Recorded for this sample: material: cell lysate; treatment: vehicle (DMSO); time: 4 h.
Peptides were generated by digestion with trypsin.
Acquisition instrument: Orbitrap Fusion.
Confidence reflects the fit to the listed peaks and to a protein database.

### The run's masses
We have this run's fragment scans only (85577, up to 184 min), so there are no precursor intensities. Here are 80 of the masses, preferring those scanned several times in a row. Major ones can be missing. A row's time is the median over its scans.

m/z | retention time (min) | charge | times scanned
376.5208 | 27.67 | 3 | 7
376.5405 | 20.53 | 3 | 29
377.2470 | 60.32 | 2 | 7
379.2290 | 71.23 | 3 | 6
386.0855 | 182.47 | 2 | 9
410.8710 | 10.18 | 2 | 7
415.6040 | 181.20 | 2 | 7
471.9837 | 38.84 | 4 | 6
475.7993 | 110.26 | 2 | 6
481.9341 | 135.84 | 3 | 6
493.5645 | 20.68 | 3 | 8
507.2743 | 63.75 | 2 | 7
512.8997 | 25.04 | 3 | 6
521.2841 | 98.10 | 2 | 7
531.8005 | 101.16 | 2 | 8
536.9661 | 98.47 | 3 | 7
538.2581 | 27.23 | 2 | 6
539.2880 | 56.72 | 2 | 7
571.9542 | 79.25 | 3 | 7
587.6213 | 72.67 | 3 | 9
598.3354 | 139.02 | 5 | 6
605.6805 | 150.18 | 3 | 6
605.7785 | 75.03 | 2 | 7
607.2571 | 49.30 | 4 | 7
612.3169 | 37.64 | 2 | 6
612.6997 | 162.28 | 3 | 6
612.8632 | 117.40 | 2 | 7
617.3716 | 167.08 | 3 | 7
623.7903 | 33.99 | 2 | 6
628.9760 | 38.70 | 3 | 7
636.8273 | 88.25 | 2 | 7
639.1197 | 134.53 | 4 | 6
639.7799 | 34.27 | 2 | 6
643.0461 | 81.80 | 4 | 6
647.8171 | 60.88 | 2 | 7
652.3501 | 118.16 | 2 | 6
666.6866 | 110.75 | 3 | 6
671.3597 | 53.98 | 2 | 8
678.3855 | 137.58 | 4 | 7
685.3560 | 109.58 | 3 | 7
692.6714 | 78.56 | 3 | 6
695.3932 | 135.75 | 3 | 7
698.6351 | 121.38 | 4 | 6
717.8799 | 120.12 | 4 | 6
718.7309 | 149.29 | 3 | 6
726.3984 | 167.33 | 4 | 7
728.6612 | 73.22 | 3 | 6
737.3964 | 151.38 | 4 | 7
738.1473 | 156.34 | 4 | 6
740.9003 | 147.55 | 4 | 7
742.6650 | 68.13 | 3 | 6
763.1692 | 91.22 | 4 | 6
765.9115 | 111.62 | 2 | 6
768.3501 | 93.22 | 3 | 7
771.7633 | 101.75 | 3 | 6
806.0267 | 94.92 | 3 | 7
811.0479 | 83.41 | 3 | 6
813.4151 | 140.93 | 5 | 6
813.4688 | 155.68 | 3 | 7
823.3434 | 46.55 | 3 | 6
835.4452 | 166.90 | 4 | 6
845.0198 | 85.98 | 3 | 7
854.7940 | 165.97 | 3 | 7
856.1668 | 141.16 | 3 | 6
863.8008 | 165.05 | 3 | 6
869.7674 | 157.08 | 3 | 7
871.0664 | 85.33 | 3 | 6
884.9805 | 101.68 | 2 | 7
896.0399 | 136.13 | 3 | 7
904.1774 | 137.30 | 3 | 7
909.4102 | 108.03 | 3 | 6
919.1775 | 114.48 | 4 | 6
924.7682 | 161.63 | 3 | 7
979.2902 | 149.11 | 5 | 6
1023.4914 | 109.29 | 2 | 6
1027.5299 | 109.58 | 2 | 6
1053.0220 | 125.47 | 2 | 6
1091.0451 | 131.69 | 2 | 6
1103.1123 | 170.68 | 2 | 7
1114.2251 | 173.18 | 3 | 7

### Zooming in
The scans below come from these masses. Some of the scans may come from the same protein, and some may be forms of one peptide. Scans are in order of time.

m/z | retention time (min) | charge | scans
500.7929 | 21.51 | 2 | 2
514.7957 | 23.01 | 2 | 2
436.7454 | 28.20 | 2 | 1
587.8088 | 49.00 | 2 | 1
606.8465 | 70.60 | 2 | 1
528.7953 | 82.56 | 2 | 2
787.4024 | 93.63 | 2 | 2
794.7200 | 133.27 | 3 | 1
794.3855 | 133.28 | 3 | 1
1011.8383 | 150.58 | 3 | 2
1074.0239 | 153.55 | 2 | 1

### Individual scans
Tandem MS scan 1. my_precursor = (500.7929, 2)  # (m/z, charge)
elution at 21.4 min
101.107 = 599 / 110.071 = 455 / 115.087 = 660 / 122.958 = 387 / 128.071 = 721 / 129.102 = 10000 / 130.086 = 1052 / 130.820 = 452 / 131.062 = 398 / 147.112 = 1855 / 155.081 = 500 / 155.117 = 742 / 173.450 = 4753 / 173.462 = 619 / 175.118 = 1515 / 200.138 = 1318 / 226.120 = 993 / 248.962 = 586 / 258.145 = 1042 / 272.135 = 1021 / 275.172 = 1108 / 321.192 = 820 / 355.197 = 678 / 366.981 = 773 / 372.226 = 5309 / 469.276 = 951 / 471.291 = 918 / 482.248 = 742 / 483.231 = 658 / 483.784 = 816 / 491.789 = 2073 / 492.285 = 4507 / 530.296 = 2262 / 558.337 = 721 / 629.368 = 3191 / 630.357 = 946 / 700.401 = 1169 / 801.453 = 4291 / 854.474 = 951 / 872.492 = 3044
Labelled peaks: y1 +K at 147.112, y2 +Q at 275.172, y5 +SAP at 530.296, y7 +AV at 700.401, y8 +T at 801.453, y9 +A at 872.492, b2 +KA at 200.138, b4 +TA at 372.226, b5 +V at 471.291, b7 +SA at 629.368, b9 +PQ at 854.474, y1-H2O at 129.102, y1-NH3 at 130.086, y2-NH3 at 258.145, b4-NH3 at 355.197, a1 at 101.107, precursor-H2O 2+ at 491.789, precursor-NH3 2+ at 492.285, int(PQ) at 226.120
Leading candidate: KATAVSAPQK
Chance of being right: 99%
Source protein: Small ribosomal subunit protein uS12 (rpsL, C0D875, [Clostridium] asparagiforme)

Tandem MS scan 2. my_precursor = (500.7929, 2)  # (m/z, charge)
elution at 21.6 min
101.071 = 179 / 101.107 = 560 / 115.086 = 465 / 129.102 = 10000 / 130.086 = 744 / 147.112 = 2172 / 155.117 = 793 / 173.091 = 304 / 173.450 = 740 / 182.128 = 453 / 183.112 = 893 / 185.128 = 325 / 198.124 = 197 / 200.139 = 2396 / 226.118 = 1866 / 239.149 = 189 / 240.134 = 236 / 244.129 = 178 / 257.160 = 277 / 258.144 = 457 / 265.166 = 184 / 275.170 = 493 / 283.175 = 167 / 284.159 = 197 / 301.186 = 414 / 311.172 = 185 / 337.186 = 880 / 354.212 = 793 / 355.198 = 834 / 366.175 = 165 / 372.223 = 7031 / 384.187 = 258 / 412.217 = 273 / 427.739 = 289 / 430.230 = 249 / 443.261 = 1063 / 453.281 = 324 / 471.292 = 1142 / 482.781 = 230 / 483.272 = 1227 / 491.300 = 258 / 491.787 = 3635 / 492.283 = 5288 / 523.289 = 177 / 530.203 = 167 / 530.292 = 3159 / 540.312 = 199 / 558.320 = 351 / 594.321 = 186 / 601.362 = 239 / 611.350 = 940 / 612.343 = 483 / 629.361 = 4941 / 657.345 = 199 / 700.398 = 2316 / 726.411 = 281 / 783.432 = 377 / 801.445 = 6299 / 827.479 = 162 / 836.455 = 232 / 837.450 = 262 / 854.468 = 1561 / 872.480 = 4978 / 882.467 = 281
Same precursor as scan 1 and at about the same time. Recurring here: scan 1's b7, b9, y1, y2, y5, y7, y8 and y9.
Labelled peaks: y1 +K at 147.112, y2 +Q at 275.170, y4 +AP at 443.261, y5 +S at 530.292, y7 +AV at 700.398, y8 +T at 801.445, y9 +A at 872.480, b2 +KA at 200.139, b3 +T at 301.186, b4 +A at 372.223, b5 +V at 471.292, b6 +S at 558.320, b7 +A at 629.361, b8 +P at 726.411, b9 +Q at 854.468, b9 2+ at 427.739, y1-H2O at 129.102, y1-NH3 at 130.086, y2-H2O at 257.160, y2-NH3 at 258.144, y8-H2O at 783.432, b2-H2O at 182.128, b2-NH3 at 183.112, b3-H2O at 283.175, b3-NH3 at 284.159, b4-H2O at 354.212, b4-NH3 at 355.198, b5-H2O at 453.281, b6-H2O at 540.312, b7-H2O at 611.350, b9-H2O at 836.455, b9-NH3 at 837.450, a1 at 101.107, a7 at 601.362, precursor-H2O 2+ at 491.787, precursor-NH3 2+ at 492.283, int(AT) at 173.091, int(PQ-CO) at 198.124, int(PQ) at 226.118, int(ATA) at 244.129, int(SAPQ) at 384.187, immonium Q at 101.071
Leading candidate: KATAVSAPQK
Chance of being right: 99%
Source protein: Small ribosomal subunit protein uS12 (rpsL, C0D875, [Clostridium] asparagiforme)

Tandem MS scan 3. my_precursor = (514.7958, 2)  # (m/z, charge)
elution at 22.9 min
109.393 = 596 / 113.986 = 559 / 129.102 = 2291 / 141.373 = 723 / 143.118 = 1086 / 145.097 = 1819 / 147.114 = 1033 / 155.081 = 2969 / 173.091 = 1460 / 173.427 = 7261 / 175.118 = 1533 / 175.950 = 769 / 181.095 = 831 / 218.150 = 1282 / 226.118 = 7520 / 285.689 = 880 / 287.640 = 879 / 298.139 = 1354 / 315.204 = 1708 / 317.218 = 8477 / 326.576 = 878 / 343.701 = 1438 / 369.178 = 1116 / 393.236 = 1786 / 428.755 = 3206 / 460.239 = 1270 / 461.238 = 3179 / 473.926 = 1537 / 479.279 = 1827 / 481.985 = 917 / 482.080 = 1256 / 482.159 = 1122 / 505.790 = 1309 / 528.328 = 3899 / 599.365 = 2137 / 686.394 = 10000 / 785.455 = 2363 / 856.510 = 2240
Labelled peaks: y1 +R at 175.118, y4 +PQK at 528.328, y5 +A at 599.365, y6 +S at 686.394, y6 2+ at 343.701, y7 +V at 785.455, y7 2+ at 393.236, y8 +A at 856.510, y8 2+ at 428.755, y9 2+ +T at 479.279, b2 +AT at 173.091, b2-H2O at 155.081, b3-H2O at 226.118, a2 at 145.097, precursor-H2O 2+ at 505.790
Leading candidate: ATAVSAPQKR
Chance of being right: 99%
Source protein: Small ribosomal subunit protein uS12 (rpsL, C0D875, [Clostridium] asparagiforme)

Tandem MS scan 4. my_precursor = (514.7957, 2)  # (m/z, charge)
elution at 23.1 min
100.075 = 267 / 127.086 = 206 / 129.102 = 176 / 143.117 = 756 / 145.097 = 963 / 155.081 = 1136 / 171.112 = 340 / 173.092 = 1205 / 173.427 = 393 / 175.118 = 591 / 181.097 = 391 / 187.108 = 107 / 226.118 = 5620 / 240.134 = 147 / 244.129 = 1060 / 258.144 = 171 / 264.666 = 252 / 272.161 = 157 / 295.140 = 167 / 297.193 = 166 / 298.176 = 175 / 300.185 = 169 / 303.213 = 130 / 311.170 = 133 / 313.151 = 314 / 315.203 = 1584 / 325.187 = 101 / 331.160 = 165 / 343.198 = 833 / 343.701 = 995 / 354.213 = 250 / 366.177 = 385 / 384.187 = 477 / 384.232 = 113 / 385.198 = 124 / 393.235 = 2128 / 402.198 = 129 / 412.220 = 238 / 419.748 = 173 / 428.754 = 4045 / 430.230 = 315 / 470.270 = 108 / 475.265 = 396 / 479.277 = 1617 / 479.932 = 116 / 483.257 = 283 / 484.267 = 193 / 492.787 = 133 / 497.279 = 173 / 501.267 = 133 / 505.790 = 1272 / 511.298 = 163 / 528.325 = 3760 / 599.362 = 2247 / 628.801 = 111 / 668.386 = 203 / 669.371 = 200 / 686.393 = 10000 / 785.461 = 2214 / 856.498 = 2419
Same precursor as scan 3 and at about the same time. Recurring here: that scan's y5, y6, y6 2+, y7, y7 2+, y8, y8 2+ and y9 2+.
Labelled peaks: y1 +R at 175.118, y2 +K at 303.213, y4 +PQ at 528.325, y5 +A at 599.362, y5 2+ at 300.185, y6 +S at 686.393, y6 2+ at 343.701, y7 +V at 785.461, y7 2+ at 393.235, y8 +A at 856.498, y8 2+ at 428.754, y9 2+ +T at 479.277, b2 +AT at 173.092, b3 +A at 244.129, b4 +V at 343.198, b5 +S at 430.230, b6 +A at 501.267, y4-NH3 at 511.298, y6-H2O at 668.386, y6-NH3 at 669.371, y7-H2O 2+ at 384.232, y8-H2O 2+ at 419.748, y9-H2O 2+ at 470.270, b2-H2O at 155.081, b3-H2O at 226.118, b4-H2O at 325.187, b5-H2O at 412.220, b6-H2O at 483.257, a2 at 145.097, a4 at 315.203, precursor-H2O 2+ at 505.790, int(AV-CO) at 143.117, int(AV) at 171.112, int(VS) at 187.108, int(AVS-H2O) at 240.134, int(AVS) at 258.144, int(TAV) at 272.161, int(PQK) at 354.213, int(SAPQ) at 384.187
Leading candidate: ATAVSAPQKR
Chance of being right: 99%
Source protein: Small ribosomal subunit protein uS12 (rpsL, C0D875, [Clostridium] asparagiforme)

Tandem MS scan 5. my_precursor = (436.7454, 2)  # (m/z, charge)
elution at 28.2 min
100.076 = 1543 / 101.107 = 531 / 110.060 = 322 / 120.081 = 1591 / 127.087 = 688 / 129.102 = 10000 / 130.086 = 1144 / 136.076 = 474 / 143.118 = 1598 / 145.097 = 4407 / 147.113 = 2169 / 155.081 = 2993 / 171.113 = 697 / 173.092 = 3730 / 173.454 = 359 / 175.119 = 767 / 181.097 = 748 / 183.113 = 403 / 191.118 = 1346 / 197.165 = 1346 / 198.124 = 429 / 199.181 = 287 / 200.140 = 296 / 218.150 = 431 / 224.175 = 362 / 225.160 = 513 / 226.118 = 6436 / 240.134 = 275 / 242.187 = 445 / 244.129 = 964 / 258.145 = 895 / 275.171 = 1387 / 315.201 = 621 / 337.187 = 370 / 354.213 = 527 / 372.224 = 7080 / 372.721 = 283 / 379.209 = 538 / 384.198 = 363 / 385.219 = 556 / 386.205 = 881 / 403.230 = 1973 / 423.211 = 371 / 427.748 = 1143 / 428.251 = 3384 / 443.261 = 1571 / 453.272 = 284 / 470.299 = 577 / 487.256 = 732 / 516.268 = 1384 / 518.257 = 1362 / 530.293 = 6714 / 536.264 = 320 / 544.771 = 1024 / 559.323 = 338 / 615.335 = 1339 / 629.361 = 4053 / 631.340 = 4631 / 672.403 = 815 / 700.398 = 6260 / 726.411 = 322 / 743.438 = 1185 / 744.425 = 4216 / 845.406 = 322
Relative to scan 1, this peptide measures about 128.09 Da lighter. The peaks in common include that scan's y1, y2, y5 and y7. Shifted by that mass: scan 1's b4 to 244.129 (b3 here).
Labelled peaks: y1 +K at 147.113, y2 +Q at 275.171, y3 +P at 372.224, y4 +A at 443.261, y5 +S at 530.293, y6 +V at 629.361, y7 +A at 700.398, b2 +AT at 173.092, b3 +A at 244.129, y1-H2O at 129.102, y1-NH3 at 130.086, y2-NH3 at 258.145, y3-H2O at 354.213, b2-H2O at 155.081, b3-H2O at 226.118, a2 at 145.097, int(AV-CO) at 143.118, int(AV) at 171.113, immonium K at 101.107
Leading candidate: ATAVSAPQK
Chance of being right: 99%
Source protein: Small ribosomal subunit protein uS12 (rpsL, C0D875, [Clostridium] asparagiforme)
Another precursor seems to contribute: KLLDQGAK, charge 2, m/z 436.76; its peaks: y2 at 218.150, b2 at 242.187, y4 at 403.230, b4 at 470.299, y5 at 518.257, y6 at 631.340, b7 at 726.411, y7 at 744.425

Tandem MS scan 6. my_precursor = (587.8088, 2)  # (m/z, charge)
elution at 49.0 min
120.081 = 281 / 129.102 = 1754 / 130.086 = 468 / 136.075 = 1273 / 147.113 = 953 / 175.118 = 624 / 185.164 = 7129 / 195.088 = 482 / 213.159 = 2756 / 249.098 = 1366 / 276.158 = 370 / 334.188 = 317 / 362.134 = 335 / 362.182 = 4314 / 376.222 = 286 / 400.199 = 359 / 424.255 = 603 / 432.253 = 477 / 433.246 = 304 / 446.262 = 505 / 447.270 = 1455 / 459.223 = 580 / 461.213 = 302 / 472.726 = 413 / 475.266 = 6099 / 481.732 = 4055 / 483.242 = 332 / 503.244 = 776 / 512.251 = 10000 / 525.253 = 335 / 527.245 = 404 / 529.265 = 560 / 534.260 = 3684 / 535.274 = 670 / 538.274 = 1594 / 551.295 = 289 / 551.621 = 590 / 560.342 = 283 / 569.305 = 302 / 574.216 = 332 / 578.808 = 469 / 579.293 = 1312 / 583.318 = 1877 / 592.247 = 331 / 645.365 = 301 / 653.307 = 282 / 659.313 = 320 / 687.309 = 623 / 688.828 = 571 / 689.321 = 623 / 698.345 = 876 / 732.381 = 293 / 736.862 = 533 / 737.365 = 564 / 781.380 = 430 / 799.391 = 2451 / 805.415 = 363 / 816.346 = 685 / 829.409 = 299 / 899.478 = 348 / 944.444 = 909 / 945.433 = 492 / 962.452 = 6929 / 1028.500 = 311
Labelled peaks: y1 +K at 147.113, y2 +E at 276.158, y4 +GI at 446.262, y5 +H at 583.318, y6 +D at 698.345, y7 +T at 799.391, y7 2+ at 400.199, y8 +Y at 962.452, y8 2+ at 481.732, y9 2+ +I at 538.274, b2 +VI at 213.159, b3 +Y at 376.222, b9 at 1028.500, y1-H2O at 129.102, y1-NH3 at 130.086, y7-H2O at 781.380, y8-H2O at 944.444, y8-NH3 at 945.433, y8-H2O 2+ at 472.726, y9-H2O 2+ at 529.265, a2 at 185.164, precursor-H2O 2+ at 578.808, precursor-NH3 2+ at 579.293, int(HG) at 195.088, immonium Y at 136.075
Leading candidate: VIYTDHGIEK
Chance of being right: 99%
Source protein: 2-isopropylmalate synthase (leuA, C0CU78, [Clostridium] asparagiforme)

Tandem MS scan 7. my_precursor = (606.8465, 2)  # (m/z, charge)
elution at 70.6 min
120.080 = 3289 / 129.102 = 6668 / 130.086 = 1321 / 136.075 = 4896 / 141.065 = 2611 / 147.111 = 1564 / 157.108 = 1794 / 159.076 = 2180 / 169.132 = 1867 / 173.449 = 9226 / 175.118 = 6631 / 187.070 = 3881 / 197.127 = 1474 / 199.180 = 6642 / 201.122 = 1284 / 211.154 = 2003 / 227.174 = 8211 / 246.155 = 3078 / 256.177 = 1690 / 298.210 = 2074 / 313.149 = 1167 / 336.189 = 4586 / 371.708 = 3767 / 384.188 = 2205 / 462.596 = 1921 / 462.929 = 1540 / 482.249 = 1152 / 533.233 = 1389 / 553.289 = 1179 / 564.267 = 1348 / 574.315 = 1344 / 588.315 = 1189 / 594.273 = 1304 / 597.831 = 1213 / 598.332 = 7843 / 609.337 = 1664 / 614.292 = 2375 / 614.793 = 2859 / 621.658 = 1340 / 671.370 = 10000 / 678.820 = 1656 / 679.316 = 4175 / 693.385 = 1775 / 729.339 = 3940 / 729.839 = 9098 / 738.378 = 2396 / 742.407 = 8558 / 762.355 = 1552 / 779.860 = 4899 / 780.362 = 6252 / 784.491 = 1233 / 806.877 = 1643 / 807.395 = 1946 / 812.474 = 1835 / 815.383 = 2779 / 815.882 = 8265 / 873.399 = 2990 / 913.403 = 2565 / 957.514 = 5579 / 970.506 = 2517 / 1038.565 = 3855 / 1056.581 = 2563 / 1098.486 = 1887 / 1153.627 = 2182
Labelled peaks: y1 +R at 175.118, y8 at 957.514, y9 +V at 1056.581, b2 +RV at 256.177, b7 at 812.474, b9 +PE at 1038.565, y1-H2O at 157.108, y3-NH3 at 384.188, precursor-H2O 2+ at 597.831, precursor-NH3 2+ at 598.332, immonium F at 120.080
Leading candidate: RVPVVNFPER
Chance of being right: 65%
Source protein: 2-isopropylmalate synthase (leuA, C0CU78, [Clostridium] asparagiforme), if the peptide is right

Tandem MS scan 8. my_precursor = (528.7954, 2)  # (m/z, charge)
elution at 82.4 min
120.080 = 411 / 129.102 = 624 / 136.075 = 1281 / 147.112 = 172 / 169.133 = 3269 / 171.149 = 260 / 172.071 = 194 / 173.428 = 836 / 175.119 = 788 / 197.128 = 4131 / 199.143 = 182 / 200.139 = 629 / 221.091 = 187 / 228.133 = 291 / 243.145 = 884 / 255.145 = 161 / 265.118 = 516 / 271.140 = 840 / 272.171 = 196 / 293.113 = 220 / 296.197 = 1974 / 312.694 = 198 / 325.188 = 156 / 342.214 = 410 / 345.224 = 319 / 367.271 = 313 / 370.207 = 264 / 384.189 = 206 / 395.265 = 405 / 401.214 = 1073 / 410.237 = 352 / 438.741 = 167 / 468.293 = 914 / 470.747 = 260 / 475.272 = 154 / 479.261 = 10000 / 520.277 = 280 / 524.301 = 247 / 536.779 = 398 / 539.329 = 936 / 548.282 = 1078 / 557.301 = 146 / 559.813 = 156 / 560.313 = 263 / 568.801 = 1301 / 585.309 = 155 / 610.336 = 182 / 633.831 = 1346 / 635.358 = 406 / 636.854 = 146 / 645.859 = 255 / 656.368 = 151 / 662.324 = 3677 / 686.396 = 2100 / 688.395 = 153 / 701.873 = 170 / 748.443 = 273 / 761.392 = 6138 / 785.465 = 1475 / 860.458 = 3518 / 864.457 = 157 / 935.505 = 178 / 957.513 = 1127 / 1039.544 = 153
Labelled peaks: y1 +R at 175.119, y3 +PE at 401.214, y4 +F at 548.282, y5 +N at 662.324, y6 +V at 761.392, y7 +V at 860.458, y8 +P at 957.513, y8 2+ at 479.261, b2 +VP at 197.128, b3 +V at 296.197, b4 +V at 395.265, y3-NH3 at 384.189, y8-NH3 2+ at 470.747, b8-H2O at 864.457, a2 at 169.133, a4 at 367.271, precursor-NH3 2+ at 520.277, int(VV-CO) at 171.149, int(VV) at 199.143, int(PVVN) at 410.237, immonium F at 120.080
Leading candidate: VPVVNFPER
Chance of being right: 98%
Source protein: 2-isopropylmalate synthase (leuA, C0CU78, [Clostridium] asparagiforme)
Another precursor seems to contribute: GGGVVFAPVPR, charge 2, m/z 528.30; its peaks: b3 at 172.071, b4 at 271.140, y2 at 272.171, b5 at 370.207, y4 at 468.293, y5 at 539.329, y6 at 686.396, y7 at 785.465

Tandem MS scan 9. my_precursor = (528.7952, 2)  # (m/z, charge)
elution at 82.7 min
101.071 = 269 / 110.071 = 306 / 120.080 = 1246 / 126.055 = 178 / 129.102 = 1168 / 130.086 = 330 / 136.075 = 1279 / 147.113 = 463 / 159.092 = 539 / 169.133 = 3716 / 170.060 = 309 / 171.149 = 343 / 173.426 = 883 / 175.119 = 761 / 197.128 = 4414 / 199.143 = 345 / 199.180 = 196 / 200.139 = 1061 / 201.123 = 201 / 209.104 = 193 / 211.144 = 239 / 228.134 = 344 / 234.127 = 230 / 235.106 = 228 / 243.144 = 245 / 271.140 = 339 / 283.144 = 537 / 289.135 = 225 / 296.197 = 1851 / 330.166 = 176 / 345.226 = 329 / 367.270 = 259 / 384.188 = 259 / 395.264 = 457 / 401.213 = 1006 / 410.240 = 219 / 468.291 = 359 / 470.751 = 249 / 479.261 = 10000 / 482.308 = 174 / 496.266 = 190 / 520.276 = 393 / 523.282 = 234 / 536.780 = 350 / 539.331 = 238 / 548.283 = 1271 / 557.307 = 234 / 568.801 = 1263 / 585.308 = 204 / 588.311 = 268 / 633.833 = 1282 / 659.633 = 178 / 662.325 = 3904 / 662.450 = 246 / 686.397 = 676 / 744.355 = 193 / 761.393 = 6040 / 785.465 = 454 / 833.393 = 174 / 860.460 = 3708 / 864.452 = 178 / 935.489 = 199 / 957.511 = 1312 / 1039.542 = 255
Same precursor as scan 8 and at about the same time. Recurring here: scan 8's y1, y3, y4, y5, y6, y7, y8 and y8 2+.
Labelled peaks: y1 +R at 175.119, y3 +PE at 401.213, y4 +F at 548.283, y5 +N at 662.325, y6 +V at 761.393, y7 +V at 860.460, y8 +P at 957.511, y8 2+ at 479.261, b2 +VP at 197.128, b3 +V at 296.197, b4 +V at 395.264, y3-NH3 at 384.188, y8-NH3 2+ at 470.751, b8-H2O at 864.452, a2 at 169.133, a4 at 367.270, precursor-NH3 2+ at 520.276, int(VV-CO) at 171.149, int(VV) at 199.143, int(PVVN) at 410.240, int(PVVNF) at 557.307, immonium F at 120.080
Leading candidate: VPVVNFPER
Chance of being right: 99%
Source protein: 2-isopropylmalate synthase (leuA, C0CU78, [Clostridium] asparagiforme)
Another precursor seems to contribute: GGGVVFAPVPR, charge 2, m/z 528.30; its peaks: b4 at 271.140, y4 at 468.291, y5 at 539.331, b7 at 588.311, y6 at 686.397, y7 at 785.465

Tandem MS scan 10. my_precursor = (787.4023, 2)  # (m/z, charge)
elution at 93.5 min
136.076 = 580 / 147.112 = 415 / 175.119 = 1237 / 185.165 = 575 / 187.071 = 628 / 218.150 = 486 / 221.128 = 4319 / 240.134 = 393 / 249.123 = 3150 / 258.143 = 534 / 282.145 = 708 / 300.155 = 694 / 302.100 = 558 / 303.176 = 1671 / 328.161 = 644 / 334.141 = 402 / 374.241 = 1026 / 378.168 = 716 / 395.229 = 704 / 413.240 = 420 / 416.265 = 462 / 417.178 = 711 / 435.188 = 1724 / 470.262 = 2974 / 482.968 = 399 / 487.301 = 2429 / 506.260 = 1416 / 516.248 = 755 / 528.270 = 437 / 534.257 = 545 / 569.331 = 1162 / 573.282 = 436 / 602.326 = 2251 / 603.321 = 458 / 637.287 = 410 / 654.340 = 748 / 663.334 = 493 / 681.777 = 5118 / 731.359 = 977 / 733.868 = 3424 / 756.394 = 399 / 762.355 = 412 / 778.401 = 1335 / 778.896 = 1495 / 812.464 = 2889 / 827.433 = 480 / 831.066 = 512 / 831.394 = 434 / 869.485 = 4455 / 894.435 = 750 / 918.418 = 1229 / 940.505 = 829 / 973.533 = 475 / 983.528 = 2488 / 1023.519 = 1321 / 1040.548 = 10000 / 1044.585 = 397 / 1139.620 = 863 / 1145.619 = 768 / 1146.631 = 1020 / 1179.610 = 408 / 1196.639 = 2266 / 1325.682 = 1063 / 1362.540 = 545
Labelled peaks: y1 +R at 175.119, y2 +Q at 303.176, y3 +I at 416.265, y4 +A at 487.301, y5 +D at 602.326, y7 +PI at 812.464, y8 +G at 869.485, y9 +N at 983.528, y10 +G at 1040.548, y11 +V at 1139.620, y12 +G at 1196.639, y13 +E at 1325.682, b2 +TF at 249.123, b3 +E at 378.168, b4 +G at 435.188, b5 +V at 534.257, y10-NH3 at 1023.519, y12-NH3 at 1179.610, y13-H2O 2+ at 654.340, b4-H2O at 417.178, b5-H2O at 516.248, a2 at 221.128, a5 at 506.260, precursor-H2O 2+ at 778.401, precursor-NH3 2+ at 778.896, int(EG) at 187.071, int(IDA) at 300.155, int(GVGN) at 328.161, int(FEG) at 334.141, int(IDAI) at 413.240
Leading candidate: TFEGVGNGPIDAIQR
Chance of being right: 99%
Source protein: 2-isopropylmalate synthase (leuA, C0CU78, [Clostridium] asparagiforme)

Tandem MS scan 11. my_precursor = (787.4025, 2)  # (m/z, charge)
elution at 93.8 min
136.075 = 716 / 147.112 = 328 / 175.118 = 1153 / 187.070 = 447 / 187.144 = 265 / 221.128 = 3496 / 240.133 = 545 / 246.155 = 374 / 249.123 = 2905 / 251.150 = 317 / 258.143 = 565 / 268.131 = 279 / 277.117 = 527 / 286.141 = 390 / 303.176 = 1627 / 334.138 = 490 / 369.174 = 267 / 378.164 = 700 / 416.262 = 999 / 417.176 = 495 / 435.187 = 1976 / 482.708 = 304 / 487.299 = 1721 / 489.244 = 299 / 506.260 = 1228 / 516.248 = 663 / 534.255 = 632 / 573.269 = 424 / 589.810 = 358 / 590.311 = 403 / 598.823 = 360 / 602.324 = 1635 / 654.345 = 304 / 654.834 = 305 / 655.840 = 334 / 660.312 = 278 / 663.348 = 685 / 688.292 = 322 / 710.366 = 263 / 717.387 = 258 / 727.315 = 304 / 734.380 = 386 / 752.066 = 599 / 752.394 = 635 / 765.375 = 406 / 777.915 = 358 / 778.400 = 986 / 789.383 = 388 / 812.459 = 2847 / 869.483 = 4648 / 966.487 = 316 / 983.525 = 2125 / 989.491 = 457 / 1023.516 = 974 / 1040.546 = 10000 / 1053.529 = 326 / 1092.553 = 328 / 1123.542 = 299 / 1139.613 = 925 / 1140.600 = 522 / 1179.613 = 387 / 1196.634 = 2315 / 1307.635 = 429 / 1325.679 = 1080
The same precursor as scan 10 and at about the same time. Recurring here: that scan's y5, y7, y8, y9, y10, y11, y12 and y13.
Labelled peaks: y1 +R at 175.118, y2 +Q at 303.176, y3 +I at 416.262, y4 +A at 487.299, y5 +D at 602.324, y7 +PI at 812.459, y8 +G at 869.483, y9 +N at 983.525, y10 +G at 1040.546, y11 +V at 1139.613, y12 +G at 1196.634, y12 2+ at 598.823, y13 +E at 1325.679, y13 2+ at 663.348, b2 +TF at 249.123, b3 +E at 378.164, b4 +G at 435.187, b5 +V at 534.255, y10-NH3 at 1023.516, y12-NH3 at 1179.613, y12-H2O 2+ at 589.810, y12-NH3 2+ at 590.311, y13-NH3 2+ at 654.834, b4-H2O at 417.176, b5-H2O at 516.248, b6-H2O at 573.269, b7-NH3 at 688.292, a2 at 221.128, a5 at 506.260, precursor-H2O 2+ at 778.400, int(EG) at 187.070, int(EGV-H2O) at 268.131, int(FE) at 277.117, int(EGV) at 286.141, int(FEG) at 334.138
Leading candidate: TFEGVGNGPIDAIQR
Chance of being right: 99%
Source protein: 2-isopropylmalate synthase (leuA, C0CU78, [Clostridium] asparagiforme)

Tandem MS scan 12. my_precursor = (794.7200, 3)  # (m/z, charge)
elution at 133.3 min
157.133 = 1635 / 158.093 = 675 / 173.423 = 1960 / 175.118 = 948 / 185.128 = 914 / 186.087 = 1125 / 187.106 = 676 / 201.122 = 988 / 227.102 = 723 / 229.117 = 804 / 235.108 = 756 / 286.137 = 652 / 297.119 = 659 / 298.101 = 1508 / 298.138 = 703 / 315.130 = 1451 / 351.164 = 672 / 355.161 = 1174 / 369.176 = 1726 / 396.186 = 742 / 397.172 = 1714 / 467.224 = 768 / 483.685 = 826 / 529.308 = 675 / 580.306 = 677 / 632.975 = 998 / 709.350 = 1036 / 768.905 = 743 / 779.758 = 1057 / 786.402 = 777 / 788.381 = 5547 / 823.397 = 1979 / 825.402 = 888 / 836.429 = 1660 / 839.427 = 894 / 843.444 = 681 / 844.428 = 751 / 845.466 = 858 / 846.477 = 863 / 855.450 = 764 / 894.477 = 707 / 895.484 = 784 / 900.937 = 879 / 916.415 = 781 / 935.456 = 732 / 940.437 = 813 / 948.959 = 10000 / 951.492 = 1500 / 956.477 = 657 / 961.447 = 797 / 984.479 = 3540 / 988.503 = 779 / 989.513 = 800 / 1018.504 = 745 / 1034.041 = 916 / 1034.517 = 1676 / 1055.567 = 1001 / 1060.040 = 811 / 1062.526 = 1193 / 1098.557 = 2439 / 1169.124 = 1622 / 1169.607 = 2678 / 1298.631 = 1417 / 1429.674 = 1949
Labelled peaks: y1 +R at 175.118, y4 +YLE at 580.306, y5 +E at 709.350, y6 +N at 823.397, y7 +K at 951.492, y8 +F at 1098.557, y10 +EA at 1298.631, y11 +M at 1429.674, y15 2+ at 948.959, y16 2+ +A at 984.479, b2 +QG at 186.087, b3 +E at 315.130, b3-H2O at 297.119, b3-NH3 at 298.101, b4-H2O at 396.186, b4-NH3 at 397.172, b5-H2O at 467.224, b9-NH3 at 935.456, a2 at 158.093, precursor-H2O 3+ at 788.381, int(EV-CO) at 201.122, int(PE) at 227.102, int(EV) at 229.117, int(GEV) at 286.137, int(APE) at 298.138, int(PEQ) at 355.161
Leading candidate: QGEVAPEQIMEAFKNEYLER as its M+1 isotope
Chance of being right: 99%
Source protein: 2-isopropylmalate synthase (leuA, C0CU78, [Clostridium] asparagiforme)

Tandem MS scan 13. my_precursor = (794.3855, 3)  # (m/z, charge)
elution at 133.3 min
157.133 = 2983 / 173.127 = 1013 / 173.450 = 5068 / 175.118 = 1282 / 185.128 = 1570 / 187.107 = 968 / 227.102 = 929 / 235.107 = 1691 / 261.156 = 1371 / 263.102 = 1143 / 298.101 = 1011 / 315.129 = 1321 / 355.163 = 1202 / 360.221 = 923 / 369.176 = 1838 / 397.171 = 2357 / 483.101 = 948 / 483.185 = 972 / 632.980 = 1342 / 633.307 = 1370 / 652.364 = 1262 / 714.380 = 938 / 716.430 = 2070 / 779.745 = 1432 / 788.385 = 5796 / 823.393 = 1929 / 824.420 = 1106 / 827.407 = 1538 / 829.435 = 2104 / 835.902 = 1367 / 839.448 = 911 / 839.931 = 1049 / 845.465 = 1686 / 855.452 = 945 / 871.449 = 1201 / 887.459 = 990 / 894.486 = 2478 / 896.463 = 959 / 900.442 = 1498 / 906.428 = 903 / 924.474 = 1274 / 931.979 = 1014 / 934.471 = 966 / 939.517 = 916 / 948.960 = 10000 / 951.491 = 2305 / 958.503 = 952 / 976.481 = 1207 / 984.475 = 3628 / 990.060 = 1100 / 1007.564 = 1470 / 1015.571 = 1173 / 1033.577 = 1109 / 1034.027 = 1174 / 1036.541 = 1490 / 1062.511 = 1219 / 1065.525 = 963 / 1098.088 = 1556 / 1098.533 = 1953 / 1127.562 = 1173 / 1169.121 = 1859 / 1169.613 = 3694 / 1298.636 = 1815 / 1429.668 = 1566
Labelled peaks: y1 +R at 175.118, y6 at 823.393, y7 +K at 951.491, y9 +AF at 1169.613, y10 +E at 1298.636, y11 +M at 1429.668, y13 2+ +QI at 835.902, y14 2+ +E at 900.442, y15 2+ +P at 948.960, y16 2+ +A at 984.475, y17 2+ +V at 1034.027, y18 2+ +E at 1098.533, b3 +QGE at 315.129, y13-NH3 2+ at 827.407, b3-NH3 at 298.101, b4-NH3 at 397.171, b9-H2O at 934.471, b10-H2O at 1065.525, precursor-H2O 3+ at 788.385, int(PE) at 227.102, int(PEQ) at 355.163
Leading candidate: QGEVAPEQIMEAFKNEYLER
Chance of being right: 99%
Source protein: 2-isopropylmalate synthase (leuA, C0CU78, [Clostridium] asparagiforme)

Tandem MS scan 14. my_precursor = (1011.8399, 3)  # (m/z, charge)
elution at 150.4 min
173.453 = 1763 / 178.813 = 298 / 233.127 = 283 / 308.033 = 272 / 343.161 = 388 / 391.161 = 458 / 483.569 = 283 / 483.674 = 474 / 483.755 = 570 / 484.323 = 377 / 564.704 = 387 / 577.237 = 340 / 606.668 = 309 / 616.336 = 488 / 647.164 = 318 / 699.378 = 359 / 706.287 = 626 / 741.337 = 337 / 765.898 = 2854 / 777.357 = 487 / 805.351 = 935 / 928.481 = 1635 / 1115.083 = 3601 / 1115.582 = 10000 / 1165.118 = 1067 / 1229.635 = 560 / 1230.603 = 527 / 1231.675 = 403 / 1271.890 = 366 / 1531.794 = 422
Labelled peaks: y4 at 484.323, y10 at 1231.675, y10 2+ at 616.336, y13 2+ +PSD at 765.898, y16 2+ +PID at 928.481, y19 2+ +PYL at 1115.083, b4 at 391.161, b5 +W at 577.237, b6 +E at 706.287, b7 +V at 805.351, a7 at 777.357
Leading candidate: GGEFWEVPYLPIDPSDIGREYEPIVR
Chance of being right: 90%
Source protein: 2-isopropylmalate synthase (leuA, C0CU78, [Clostridium] asparagiforme)

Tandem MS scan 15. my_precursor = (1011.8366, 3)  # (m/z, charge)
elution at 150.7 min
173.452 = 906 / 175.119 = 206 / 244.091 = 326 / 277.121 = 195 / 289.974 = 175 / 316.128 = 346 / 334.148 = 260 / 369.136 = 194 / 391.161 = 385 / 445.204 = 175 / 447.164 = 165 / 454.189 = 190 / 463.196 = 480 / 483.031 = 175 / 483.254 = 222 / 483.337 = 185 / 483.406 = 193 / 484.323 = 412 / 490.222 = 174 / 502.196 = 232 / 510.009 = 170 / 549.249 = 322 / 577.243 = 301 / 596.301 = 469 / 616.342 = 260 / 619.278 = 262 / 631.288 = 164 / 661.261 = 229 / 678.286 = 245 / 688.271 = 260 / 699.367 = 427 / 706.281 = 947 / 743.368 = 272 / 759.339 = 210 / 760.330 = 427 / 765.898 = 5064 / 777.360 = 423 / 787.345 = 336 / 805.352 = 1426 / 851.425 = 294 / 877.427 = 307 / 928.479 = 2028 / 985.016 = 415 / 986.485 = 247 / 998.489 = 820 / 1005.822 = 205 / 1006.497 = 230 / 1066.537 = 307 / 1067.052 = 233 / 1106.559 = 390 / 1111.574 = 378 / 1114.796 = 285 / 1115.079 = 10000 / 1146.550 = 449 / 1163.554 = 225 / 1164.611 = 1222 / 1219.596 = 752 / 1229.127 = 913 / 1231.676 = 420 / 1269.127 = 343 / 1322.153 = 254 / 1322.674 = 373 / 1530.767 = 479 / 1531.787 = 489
The same precursor as scan 14 and at about the same time. Recurring here: that scan's b6, b7, y4, y10, y10 2+, y13 2+, y16 2+ and y19 2+.
Labelled peaks: y1 +R at 175.119, y4 +PIV at 484.323, y10 at 1231.676, y10 2+ at 616.342, y13 +PSD at 1530.767, y13 2+ at 765.898, y16 2+ +PID at 928.479, y17 2+ +L at 985.016, y19 2+ +PY at 1115.079, y20 2+ +V at 1164.611, y21 2+ +E at 1229.127, b3 +GGE at 244.091, b4 +F at 391.161, b5 +W at 577.243, b6 +E at 706.281, b7 +V at 805.352, y19-NH3 2+ at 1106.559, b6-H2O at 688.271, b7-H2O at 787.345, a6 at 678.286, precursor-H2O 3+ at 1005.822, int(WE) at 316.128, int(EFW) at 463.196, int(PYLPID) at 699.367
Leading candidate: GGEFWEVPYLPIDPSDIGREYEPIVR
Chance of being right: 90%
Source protein: 2-isopropylmalate synthase (leuA, C0CU78, [Clostridium] asparagiforme)

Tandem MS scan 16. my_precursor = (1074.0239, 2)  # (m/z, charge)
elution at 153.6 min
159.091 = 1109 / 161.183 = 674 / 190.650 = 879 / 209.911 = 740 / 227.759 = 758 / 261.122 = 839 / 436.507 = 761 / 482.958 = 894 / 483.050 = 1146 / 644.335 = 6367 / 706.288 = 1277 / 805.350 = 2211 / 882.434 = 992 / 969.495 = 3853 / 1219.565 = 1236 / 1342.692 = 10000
Labelled peaks: y6 at 644.335, y9 +PID at 969.495, y12 +PYL at 1342.692, b6 at 706.288, b7 +V at 805.350, int(PY) at 261.122, immonium W at 159.091
Leading candidate: GGEFWEVPYLPIDPSDIGR
Chance of being right: 60%
Source protein: 2-isopropylmalate synthase (leuA, C0CU78, [Clostridium] asparagiforme), if the peptide is right

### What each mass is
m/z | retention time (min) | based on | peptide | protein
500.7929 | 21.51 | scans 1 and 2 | KATAVSAPQK | rpsL
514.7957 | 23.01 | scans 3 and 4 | ATAVSAPQKR | rpsL
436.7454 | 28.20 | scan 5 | ATAVSAPQK | rpsL
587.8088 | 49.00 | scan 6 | VIYTDHGIEK | leuA
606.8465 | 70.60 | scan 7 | RVPVVNFPER (uncertain) | leuA, if the peptide is right
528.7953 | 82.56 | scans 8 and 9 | VPVVNFPER | leuA
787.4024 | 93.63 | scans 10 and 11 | TFEGVGNGPIDAIQR | leuA
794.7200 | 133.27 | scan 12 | QGEVAPEQIMEAFKNEYLER as its M+1 isotope | leuA
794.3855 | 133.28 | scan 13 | QGEVAPEQIMEAFKNEYLER | leuA
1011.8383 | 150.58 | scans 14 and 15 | GGEFWEVPYLPIDPSDIGREYEPIVR | leuA
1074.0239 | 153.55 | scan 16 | GGEFWEVPYLPIDPSDIGR (uncertain) | leuA, if the peptide is right

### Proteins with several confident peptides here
- Scans 1, 2, 3, 4 and 5: 3 peptides of Small ribosomal subunit protein uS12 (rpsL, C0D875, [Clostridium] asparagiforme). These scans cover residues 60-70 of its 165 residues.
- Scans 6, 8, 9, 10, 11, 12, 13, 14 and 15: 5 peptides of 2-isopropylmalate synthase (leuA, C0CU78, [Clostridium] asparagiforme). These scans cover residues 15-23, 355-380, 421-440 and 467-491 of its 560 residues. Scans 7 and 16 may belong here too.